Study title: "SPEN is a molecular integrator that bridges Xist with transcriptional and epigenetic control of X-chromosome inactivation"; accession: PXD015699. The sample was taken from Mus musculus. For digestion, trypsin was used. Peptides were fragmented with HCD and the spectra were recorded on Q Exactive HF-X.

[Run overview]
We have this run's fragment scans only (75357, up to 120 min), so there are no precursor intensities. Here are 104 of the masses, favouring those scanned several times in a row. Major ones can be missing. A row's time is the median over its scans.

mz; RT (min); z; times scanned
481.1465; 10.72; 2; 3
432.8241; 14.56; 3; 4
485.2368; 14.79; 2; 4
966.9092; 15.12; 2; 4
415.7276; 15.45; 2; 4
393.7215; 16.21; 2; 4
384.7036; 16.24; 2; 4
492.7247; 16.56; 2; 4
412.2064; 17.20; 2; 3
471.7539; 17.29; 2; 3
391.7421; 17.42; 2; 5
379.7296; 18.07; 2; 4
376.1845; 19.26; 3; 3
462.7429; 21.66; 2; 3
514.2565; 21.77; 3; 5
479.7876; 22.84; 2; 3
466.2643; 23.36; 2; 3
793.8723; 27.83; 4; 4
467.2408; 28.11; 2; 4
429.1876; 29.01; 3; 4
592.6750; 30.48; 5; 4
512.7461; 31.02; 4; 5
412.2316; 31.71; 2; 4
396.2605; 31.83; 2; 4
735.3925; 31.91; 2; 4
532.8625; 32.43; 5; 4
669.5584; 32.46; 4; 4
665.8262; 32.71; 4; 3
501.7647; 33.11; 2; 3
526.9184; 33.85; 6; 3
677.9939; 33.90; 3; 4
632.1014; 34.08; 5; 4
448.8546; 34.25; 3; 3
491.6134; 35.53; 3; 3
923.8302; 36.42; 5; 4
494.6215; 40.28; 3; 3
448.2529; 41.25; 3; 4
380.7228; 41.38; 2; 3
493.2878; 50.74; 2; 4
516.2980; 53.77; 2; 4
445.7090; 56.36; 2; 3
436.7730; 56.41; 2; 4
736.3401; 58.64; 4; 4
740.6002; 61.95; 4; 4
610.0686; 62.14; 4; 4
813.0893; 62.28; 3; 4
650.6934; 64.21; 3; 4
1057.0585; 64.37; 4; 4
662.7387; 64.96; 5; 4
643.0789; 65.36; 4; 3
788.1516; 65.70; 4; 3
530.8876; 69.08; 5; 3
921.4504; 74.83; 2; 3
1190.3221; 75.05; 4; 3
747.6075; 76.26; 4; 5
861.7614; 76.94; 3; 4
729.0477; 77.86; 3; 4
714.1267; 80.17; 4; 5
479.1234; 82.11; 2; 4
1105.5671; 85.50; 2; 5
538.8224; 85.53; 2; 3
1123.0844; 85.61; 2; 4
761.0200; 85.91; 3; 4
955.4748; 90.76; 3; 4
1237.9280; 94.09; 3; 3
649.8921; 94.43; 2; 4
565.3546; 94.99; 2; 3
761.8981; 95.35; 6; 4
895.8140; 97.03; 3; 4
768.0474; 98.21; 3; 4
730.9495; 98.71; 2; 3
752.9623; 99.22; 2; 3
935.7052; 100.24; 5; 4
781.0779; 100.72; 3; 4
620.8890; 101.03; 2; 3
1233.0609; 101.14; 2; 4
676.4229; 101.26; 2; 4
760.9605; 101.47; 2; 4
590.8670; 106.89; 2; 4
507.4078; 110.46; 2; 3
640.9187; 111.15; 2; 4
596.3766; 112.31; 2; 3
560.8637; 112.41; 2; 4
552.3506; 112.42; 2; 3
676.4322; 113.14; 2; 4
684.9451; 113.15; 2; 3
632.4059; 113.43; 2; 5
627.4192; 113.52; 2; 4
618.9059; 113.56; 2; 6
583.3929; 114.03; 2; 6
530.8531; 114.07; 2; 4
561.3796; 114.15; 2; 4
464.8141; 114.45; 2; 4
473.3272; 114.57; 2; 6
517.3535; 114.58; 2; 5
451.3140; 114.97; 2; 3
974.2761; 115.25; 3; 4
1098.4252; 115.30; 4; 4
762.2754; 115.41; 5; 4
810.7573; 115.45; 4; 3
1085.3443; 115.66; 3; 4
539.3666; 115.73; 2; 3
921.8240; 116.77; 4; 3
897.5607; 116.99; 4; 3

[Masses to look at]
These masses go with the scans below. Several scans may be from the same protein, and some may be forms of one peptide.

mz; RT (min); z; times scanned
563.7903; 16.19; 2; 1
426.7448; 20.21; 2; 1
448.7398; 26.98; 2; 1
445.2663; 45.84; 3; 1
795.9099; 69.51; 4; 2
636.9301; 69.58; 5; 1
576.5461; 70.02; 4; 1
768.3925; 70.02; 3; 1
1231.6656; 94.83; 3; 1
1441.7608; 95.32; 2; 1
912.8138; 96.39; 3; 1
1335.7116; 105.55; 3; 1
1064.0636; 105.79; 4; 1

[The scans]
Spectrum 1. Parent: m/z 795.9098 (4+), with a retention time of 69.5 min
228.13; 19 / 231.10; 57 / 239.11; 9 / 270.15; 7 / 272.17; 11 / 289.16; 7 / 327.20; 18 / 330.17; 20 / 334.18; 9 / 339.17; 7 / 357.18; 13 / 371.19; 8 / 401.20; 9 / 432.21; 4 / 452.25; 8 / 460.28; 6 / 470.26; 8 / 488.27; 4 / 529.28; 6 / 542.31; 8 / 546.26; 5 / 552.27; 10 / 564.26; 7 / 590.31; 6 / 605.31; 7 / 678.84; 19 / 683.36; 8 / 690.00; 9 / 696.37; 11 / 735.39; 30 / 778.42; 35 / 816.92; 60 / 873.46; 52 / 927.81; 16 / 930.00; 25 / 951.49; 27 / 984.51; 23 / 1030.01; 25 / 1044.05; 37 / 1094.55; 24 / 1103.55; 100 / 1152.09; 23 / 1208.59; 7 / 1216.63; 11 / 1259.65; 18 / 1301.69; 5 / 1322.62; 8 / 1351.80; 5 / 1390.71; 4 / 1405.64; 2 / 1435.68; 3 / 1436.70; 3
Best match: TEVAYVSKDTPMLLYLNTHTALEQMRR (99%)
Annotation: y_13^2+ at 816.92, b_2 at 231.10, y_14^2+ at 873.46, y_17^2+ at 1044.05, y_12^2+ at 735.39, y_15^2+ at 930.00, y_19^2+ at 1152.09, b_3 at 330.17, int. LN at 228.13, y_11^2+ at 678.84, y_21^2+ at 1259.65, y_17^3+ at 696.37, int. VAY at 334.18, int. TH at 239.11, b_4 at 401.20, int. LEQ at 371.19, b_12 at 1322.62, b_5 at 564.26, b_5-18 at 546.26, y_23^2+ at 1390.71, int. SKDT at 432.21

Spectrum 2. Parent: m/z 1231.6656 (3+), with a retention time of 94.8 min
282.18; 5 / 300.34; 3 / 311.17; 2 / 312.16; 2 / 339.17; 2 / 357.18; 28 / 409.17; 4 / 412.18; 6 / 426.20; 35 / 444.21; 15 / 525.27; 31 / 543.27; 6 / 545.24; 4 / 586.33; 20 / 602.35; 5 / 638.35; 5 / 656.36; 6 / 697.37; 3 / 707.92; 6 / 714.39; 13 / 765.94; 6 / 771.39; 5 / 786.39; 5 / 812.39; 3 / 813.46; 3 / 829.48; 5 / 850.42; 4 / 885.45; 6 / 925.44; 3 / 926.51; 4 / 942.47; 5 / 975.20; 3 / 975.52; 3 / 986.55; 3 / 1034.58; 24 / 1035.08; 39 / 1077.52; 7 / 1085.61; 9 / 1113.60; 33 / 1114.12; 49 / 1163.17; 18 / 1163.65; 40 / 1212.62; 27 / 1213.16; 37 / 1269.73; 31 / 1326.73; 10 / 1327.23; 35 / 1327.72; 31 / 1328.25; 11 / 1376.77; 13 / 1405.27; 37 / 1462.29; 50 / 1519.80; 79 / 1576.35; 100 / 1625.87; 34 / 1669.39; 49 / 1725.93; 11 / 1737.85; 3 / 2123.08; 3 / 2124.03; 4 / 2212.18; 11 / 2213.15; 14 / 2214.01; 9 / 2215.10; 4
Best match: DQLSVLDNGVDIVVGTPGRLDDLVSTGKLNLSQVR (90%)
Annotation: y_19^2+ iso1 at 1035.08, b_4-18 at 426.20, y_21^2+ at 1113.60, b_5-18 at 525.27, b_3 at 357.18, y_19^2+ at 1034.58, y_22^2+ at 1163.17, b_4 at 444.21, y_25^2+ at 1326.73, b_8 at 885.45, y_13^2+ at 707.92, b_5 at 543.27, b_6 at 656.36, b_9 at 942.47, y_7 at 829.48, b_7 at 771.39, b_6-18 at 638.35, b_9-17 at 925.44, b_3-18 at 339.17

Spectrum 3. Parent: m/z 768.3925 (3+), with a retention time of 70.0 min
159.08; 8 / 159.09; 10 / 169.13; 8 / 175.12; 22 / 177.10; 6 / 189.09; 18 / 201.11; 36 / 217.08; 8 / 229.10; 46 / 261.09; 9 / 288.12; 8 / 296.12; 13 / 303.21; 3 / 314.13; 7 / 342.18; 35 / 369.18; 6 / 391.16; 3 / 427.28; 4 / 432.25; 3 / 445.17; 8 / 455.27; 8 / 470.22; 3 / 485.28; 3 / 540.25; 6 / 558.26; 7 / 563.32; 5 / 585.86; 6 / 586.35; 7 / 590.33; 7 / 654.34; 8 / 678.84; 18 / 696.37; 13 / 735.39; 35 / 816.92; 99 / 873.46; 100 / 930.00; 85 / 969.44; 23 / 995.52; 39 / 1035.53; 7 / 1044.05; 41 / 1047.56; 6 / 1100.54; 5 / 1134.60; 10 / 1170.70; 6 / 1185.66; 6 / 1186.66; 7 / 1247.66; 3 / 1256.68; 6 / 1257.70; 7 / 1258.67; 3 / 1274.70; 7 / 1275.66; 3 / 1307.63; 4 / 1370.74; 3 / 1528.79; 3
Against scan 1, this peptide measures about 877.45 Da lighter. Shared peaks include that scan's y_11^2+, y_12^2+, y_13^2+, y_14^2+, y_15^2+, y_17^2+ and y_17^3+. Moved by the same mass: scan 1's b_12 to 445.17 (b_4 here).
Best match: DTPMLLYLNTHTALEQMRR (99%)
Annotation: y_14^2+ at 873.46, y_13^2+ at 816.92, y_15^2+ at 930.00, int. PM at 229.10, y_17^2+ at 1044.05, y_16^2+ at 995.52, int. PM-28 at 201.11, y_12^2+ at 735.39, int. PML at 342.18, y_1 at 175.12, a_2 at 189.09, y_11^2+ at 678.84, y_17^3+ at 696.37, b_3-18 at 296.12, b_2 at 217.08, int. PMLL at 455.27, b_4 at 445.17, b_5 at 558.26, b_3 at 314.13, y_17-17^2+ at 1035.53, b_5-18 at 540.25

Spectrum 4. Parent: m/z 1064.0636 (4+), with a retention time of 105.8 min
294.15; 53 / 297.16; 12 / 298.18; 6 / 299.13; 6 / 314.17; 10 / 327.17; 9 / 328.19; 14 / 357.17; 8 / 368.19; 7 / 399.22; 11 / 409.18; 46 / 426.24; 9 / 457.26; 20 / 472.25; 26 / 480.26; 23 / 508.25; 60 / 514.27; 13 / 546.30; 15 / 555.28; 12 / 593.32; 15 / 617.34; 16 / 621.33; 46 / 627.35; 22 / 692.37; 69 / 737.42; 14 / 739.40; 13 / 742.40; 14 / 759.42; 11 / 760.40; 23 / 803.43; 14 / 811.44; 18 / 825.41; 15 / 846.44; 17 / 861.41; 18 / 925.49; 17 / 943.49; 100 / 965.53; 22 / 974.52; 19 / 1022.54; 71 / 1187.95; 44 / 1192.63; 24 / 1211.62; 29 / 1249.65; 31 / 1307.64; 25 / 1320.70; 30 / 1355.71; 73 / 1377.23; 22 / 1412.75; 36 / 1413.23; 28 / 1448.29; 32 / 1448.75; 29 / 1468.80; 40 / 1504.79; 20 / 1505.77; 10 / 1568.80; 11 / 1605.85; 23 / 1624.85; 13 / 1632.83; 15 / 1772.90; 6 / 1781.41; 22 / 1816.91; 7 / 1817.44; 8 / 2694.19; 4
Best match: GHVDVLAPTVQELAALEKEAQTSFLHLGYLPNQLFRTF (90%)
Annotation: y_11 at 1355.71, y_8 at 1022.54, b_7 at 692.37, b_5 at 508.25, b_3 at 294.15, b_4 at 409.18, b_6 at 621.33, y_31^3+ at 1187.95, y_12 at 1468.80, b_14-18 at 1412.75, y_35^3+ at 1320.70, y_32^3+ at 1211.62, y_13 at 1605.85, a_5 at 480.26, y_31^2+ at 1781.41, y_6 at 811.44, y_7 at 925.49, y_28^2+ at 1632.83, int. DVL at 328.19, y_13^2+ at 803.43, b_15-18^2+ at 742.40, int. PTVQE at 555.28, int. DVLA at 399.22, y_27^2+ at 1568.80, int. VDV at 314.17, int. PTVQ at 426.24, int. VQE at 357.17, y_31-17^2+ at 1772.90, int. PTV at 298.18

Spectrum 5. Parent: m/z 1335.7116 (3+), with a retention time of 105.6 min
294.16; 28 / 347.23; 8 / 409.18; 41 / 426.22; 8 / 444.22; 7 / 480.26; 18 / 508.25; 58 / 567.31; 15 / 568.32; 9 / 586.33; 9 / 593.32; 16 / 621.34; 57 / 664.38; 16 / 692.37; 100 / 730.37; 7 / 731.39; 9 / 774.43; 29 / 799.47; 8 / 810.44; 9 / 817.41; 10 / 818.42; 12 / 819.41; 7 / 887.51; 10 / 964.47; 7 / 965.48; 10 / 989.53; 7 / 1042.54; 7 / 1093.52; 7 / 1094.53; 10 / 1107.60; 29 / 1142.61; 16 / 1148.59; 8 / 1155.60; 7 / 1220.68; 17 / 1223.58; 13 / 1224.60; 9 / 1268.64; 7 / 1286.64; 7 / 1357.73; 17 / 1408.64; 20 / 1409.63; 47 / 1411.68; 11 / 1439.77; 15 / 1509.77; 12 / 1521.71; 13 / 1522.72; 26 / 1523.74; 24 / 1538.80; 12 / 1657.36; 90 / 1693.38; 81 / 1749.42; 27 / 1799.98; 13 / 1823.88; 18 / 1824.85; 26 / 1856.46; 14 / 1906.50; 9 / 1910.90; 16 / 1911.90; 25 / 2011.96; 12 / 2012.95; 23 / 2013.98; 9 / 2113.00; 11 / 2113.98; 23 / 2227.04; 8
Compared with scan 4, the neutral mass is about 248.11 Da lighter. The peaks in common include that scan's b_3, b_4, b_5, b_6 and b_7. Moved by the same mass, divided by the ion's charge: that scan's y_8 to 774.43 (y_6 here), y_11 to 1107.60 (y_9 here), y_12 to 1220.68 (y_10 here), y_13 to 1357.73 (y_11 here), y_31^2+ to 1657.36 (y_29^2+ here).
Best match: GHVDVLAPTVQELAALEKEAQTSFLHLGYLPNQLFR (90%)
Annotation: b_7 at 692.37, y_29^2+ at 1657.36, b_5 at 508.25, b_6 at 621.34, b_4 at 409.18, y_9 at 1107.60, y_6 at 774.43, b_3 at 294.16, y_31^2+ at 1749.42, a_5 at 480.26, y_10 at 1220.68, y_11 at 1357.73, a_7 at 664.38, b_22-17^2+ at 1142.61, y_33^2+ at 1856.46, y_7 at 887.51, b_10 at 989.53
Probably mixed in: IGWSLTTSGMLLGEEEFSYGYSLK/2 at m/z 1334.64, with y_3 at 347.23, b_4 at 444.22, y_5 at 567.31, y_7 at 817.41, y_9 at 1093.52, y_13 at 1521.71

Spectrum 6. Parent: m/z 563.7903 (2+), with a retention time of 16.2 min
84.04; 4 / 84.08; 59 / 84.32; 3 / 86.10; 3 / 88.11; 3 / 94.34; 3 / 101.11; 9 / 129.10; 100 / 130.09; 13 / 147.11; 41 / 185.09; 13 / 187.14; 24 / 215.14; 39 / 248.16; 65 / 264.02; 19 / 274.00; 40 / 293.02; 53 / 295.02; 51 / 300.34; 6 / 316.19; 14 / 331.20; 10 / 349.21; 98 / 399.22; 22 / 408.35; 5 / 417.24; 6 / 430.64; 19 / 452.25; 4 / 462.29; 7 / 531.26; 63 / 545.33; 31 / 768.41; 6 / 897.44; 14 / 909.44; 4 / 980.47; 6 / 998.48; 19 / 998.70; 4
Best match: KTSTQEYAAK (90%)
Annotation: y_1-18 at 129.10, imm. K-17 at 84.08, y_1 at 147.11, y_9 at 998.48, y_8 at 897.44, y_1-17 at 130.09, a_1 at 101.11, b_9 at 980.47, y_4 at 452.25, imm. E-18 at 84.04, b_8 at 909.44

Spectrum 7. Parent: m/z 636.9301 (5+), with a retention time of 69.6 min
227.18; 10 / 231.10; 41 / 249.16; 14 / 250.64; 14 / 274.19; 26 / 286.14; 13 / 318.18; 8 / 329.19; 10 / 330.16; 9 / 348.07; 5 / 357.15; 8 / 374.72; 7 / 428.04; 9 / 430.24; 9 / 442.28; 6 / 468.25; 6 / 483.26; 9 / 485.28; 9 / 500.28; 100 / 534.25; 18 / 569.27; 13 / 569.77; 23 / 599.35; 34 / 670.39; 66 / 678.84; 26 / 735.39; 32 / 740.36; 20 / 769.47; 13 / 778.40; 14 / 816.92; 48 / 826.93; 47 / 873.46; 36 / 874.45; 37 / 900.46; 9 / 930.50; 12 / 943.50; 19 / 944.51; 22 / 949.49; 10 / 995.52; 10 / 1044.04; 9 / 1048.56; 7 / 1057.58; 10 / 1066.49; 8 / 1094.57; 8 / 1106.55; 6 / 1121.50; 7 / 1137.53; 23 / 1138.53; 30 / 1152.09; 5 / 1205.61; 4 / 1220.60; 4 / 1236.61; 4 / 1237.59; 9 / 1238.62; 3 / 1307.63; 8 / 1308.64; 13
The same neutral mass as scan 1, at another charge and at about the same time. The peaks in common include that scan's b_2, b_3, y_11^2+, y_12^2+, y_13^2+, y_14^2+, y_17^2+ and y_19^2+.
Best match: TEVAYVSKDTPMLLYLNTHTALEQMRR (90%)
Annotation: y_13^2+ at 816.92, b_2 at 231.10, y_14^2+ at 873.46, y_12^2+ at 735.39, y_11^2+ at 678.84, y_16^2+ at 995.52, y_17^2+ at 1044.04, b_3 at 330.16, y_18^2+ at 1094.57, y_19^2+ at 1152.09
Probably mixed in: NNQWAHVICAVAVPEVR/3 at m/z 636.00, with y_2 at 274.19, y_4 at 500.28, y_5 at 599.35, y_6 at 670.39, y_9 at 943.50, b_9 at 1066.49, b_10 at 1137.53, b_12 at 1307.63

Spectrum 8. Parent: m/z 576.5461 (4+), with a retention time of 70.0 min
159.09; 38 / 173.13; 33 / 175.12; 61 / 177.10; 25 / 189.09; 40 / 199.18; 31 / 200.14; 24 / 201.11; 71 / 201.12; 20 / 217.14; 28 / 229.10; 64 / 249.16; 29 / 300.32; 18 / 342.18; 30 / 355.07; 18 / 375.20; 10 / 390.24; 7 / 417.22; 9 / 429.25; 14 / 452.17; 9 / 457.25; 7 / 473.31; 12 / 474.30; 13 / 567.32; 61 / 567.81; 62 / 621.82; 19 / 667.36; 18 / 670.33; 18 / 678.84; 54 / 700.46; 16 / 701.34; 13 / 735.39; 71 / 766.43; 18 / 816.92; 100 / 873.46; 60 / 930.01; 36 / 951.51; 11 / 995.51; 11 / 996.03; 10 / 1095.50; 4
Same neutral mass as scan 3, at another charge and at about the same time. Shared peaks include scan 3's y_1, y_11^2+, y_12^2+, y_13^2+, y_14^2+, y_15^2+ and y_16^2+.
Best match: DTPMLLYLNTHTALEQMRR (90%)
Annotation: y_13^2+ at 816.92, y_12^2+ at 735.39, int. PM-28 at 201.11, int. PM at 229.10, y_1 at 175.12, y_14^2+ at 873.46, y_11^2+ at 678.84, a_2 at 189.09, y_15^2+ at 930.01, int. PML at 342.18, y_10^2+ at 621.82, y_11-17^2+ at 670.33, y_5-18 at 701.34, y_16^2+ at 995.51, int. LLY at 390.24

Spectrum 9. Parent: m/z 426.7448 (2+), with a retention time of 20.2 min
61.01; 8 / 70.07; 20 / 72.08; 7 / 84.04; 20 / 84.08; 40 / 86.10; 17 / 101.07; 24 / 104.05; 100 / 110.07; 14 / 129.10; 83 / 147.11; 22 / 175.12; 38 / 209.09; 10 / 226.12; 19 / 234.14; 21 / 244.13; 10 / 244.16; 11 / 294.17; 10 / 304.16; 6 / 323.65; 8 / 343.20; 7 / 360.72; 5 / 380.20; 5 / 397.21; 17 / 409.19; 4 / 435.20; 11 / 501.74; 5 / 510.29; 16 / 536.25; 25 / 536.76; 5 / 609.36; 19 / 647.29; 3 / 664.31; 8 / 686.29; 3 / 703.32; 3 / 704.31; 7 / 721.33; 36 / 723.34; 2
Best match: DKVIYSK (85%)
Annotation: y_1-18 at 129.10, imm. K-17 at 84.08, y_1 at 147.11, y_2 at 234.14, y_5 at 609.36, b_2-18 at 226.12, imm. L/I at 86.10, y_3 at 397.21, y_4 at 510.29, b_2 at 244.13, b_3 at 343.20, imm. V at 72.08, y_6-17^2+ at 360.72
Probably mixed in: MGQTMER/2 at m/z 426.69, with y_1 at 175.12, y_2 at 304.16, y_3 at 435.20, y_4 at 536.25, y_5 at 664.31, y_6 at 721.33

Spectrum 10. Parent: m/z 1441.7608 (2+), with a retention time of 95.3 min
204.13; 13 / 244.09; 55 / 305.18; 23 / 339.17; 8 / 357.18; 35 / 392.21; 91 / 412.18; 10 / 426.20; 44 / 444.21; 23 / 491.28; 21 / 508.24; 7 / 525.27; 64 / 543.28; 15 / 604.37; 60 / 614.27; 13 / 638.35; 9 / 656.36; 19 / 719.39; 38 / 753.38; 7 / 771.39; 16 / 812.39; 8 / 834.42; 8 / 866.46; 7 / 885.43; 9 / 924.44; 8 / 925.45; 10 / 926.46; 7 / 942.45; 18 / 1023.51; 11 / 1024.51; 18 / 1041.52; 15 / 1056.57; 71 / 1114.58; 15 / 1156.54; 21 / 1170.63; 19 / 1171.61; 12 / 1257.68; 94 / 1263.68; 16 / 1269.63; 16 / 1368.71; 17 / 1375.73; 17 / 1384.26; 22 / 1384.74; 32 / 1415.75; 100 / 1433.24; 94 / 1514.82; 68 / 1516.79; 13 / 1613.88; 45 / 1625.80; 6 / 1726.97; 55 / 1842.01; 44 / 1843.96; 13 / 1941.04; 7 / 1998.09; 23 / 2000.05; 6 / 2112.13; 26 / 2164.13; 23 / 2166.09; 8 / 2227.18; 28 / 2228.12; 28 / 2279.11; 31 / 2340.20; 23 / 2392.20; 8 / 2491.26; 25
Compared with scan 2, this peptide measures about 810.47 Da lighter. Recurring here: scan 2's b_3, b_4, b_5, b_6, b_7, b_8 and b_9.
Best match: DQLSVLDNGVDIVVGTPGRLDDLVSTGK (99%)
Annotation: y_14 at 1415.75, y_12 at 1257.68, precursor-17^2+ at 1433.24, y_4 at 392.21, y_21^2+ at 1056.57, y_15 at 1514.82, b_5-18 at 525.27, y_6 at 604.37, y_17 at 1726.97, b_2 at 244.09, y_16 at 1613.88, b_4-18 at 426.20, y_18 at 1842.01, y_7 at 719.39, b_3 at 357.18, y_21 at 2112.13, b_4 at 444.21, b_21 at 2164.13, y_20 at 1998.09, y_3 at 305.18, y_5 at 491.28, b_11 at 1156.54, y_23^2+ at 1170.63, b_6 at 656.36, b_9 at 942.45, y_27-17^2+ at 1375.73, b_13 at 1368.71, b_12 at 1269.63, y_25^2+ at 1263.68, b_7 at 771.39, b_5 at 543.28, b_10 at 1041.52, y_2 at 204.13, b_10-18 at 1023.51, b_6-18 at 638.35, b_8 at 885.43, y_8 at 834.42, b_3-18 at 339.17, b_9-18 at 924.44, b_7-18 at 753.38

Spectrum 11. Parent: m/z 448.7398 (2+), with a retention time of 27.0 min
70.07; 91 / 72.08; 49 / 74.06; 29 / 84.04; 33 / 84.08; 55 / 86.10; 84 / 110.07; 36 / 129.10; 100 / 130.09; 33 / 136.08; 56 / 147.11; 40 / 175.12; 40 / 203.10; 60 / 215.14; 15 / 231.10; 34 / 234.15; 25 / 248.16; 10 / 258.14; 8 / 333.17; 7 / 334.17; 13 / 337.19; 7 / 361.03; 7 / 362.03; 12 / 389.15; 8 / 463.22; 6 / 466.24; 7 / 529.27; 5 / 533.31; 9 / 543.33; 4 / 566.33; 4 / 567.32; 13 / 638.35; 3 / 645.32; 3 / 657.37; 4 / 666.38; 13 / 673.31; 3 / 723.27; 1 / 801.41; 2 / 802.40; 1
Best match: TEVAYVSK (65%)
Annotation: y_1-18 at 129.10, a_2 at 203.10, imm. Y at 136.08, imm. K-17 at 84.08, imm. V at 72.08, y_1 at 147.11, b_2 at 231.10, imm. E-18 at 84.04, y_1-17 at 130.09, a_1 at 74.06, y_2 at 234.15, int. VAY at 334.17, y_6 at 666.38, b_6-18 at 645.32

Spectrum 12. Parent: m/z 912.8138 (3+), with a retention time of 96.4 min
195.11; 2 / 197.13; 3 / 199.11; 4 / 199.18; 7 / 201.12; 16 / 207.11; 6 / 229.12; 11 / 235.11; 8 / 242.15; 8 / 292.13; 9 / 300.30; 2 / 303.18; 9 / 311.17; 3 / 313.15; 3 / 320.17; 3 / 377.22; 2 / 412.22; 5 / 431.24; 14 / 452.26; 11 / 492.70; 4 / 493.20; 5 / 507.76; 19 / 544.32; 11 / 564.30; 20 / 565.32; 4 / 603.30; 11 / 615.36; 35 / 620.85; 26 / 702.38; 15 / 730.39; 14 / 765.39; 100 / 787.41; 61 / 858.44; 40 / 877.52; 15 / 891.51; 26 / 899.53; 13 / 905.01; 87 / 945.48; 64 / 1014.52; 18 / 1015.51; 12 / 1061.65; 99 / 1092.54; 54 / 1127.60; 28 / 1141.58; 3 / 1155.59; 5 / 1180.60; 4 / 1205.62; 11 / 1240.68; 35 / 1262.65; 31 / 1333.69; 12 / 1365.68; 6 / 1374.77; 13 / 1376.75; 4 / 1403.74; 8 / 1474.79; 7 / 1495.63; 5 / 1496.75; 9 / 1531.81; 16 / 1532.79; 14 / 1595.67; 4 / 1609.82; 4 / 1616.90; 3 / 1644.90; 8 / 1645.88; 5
Best match: RYPWPTNVLLYAGLFSAGDALQQR (99%)
Annotation: y_9 at 945.48, y_7 at 787.41, y_10 at 1092.54, y_8 at 858.44, y_5 at 615.36, b_10 at 1240.68, y_12 at 1262.65, b_9 at 1127.60, b_10^2+ at 620.85, b_9^2+ at 564.30, b_8^2+ at 507.76, b_8 at 1014.52, b_13 at 1531.81, b_11^2+ at 702.38, y_3 at 431.24, y_6 at 730.39, y_13 at 1333.69, b_4 at 603.30, y_11 at 1205.62, y_4 at 544.32, y_2 at 303.18, y_14 at 1496.75, int. YAG at 292.13, b_11 at 1403.74, int. LQ at 242.15, int. YA at 235.11, b_14 at 1644.90, b_12 at 1474.79, int. YA-28 at 207.11, int. PTNV at 412.22, int. PT at 199.11, y_15 at 1609.82, a_14 at 1616.90, int. PTN at 313.15, b_2 at 320.17

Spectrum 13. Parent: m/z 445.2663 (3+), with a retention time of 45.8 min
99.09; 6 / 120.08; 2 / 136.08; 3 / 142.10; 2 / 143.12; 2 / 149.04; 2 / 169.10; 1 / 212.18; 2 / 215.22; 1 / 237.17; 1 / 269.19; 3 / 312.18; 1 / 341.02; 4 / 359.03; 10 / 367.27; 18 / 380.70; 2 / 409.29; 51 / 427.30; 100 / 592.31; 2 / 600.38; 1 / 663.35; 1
Best match: AVTTFTITVRPK (60%)
Annotation: a_2 at 143.12, imm. F at 120.08, y_5 at 600.38

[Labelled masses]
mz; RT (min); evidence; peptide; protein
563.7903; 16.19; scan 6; KTSTQEYAAK; Camk2g
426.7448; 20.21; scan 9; DKVIYSK; -
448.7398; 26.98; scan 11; TEVAYVSK (uncertain); Clp1, if the peptide is right
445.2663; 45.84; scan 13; AVTTFTITVRPK (uncertain); Mycn, if the peptide is right
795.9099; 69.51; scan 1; TEVAYVSKDTPMLLYLNTHTALEQMRR; Clp1
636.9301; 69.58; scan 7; TEVAYVSKDTPMLLYLNTHTALEQMRR; Clp1
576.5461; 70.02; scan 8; DTPMLLYLNTHTALEQMRR; Clp1
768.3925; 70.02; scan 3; DTPMLLYLNTHTALEQMRR; Clp1
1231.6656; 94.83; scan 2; DQLSVLDNGVDIVVGTPGRLDDLVSTGKLNLSQVR; Ddx1
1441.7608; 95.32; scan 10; DQLSVLDNGVDIVVGTPGRLDDLVSTGK; Ddx1
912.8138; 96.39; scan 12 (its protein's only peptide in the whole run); RYPWPTNVLLYAGLFSAGDALQQR; Mpv17l (rests on one peptide)
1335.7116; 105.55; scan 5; GHVDVLAPTVQELAALEKEAQTSFLHLGYLPNQLFR; Ddx1
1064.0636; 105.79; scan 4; GHVDVLAPTVQELAALEKEAQTSFLHLGYLPNQLFRTF; Ddx1

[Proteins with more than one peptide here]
- Scans 1, 3, 7 and 8: 2 peptides of Polyribonucleotide 5'-hydroxyl-kinase Clp1 (Clp1, Q99LI9). These scans cover residues 79-105 of its 425 residues. Scan 11 may belong here too.
- Scans 2, 4, 5 and 10: 4 peptides of ATP-dependent RNA helicase DDX1 (Ddx1, Q91VR5). These scans cover residues 331-365 and 703-740 of its 740 residues.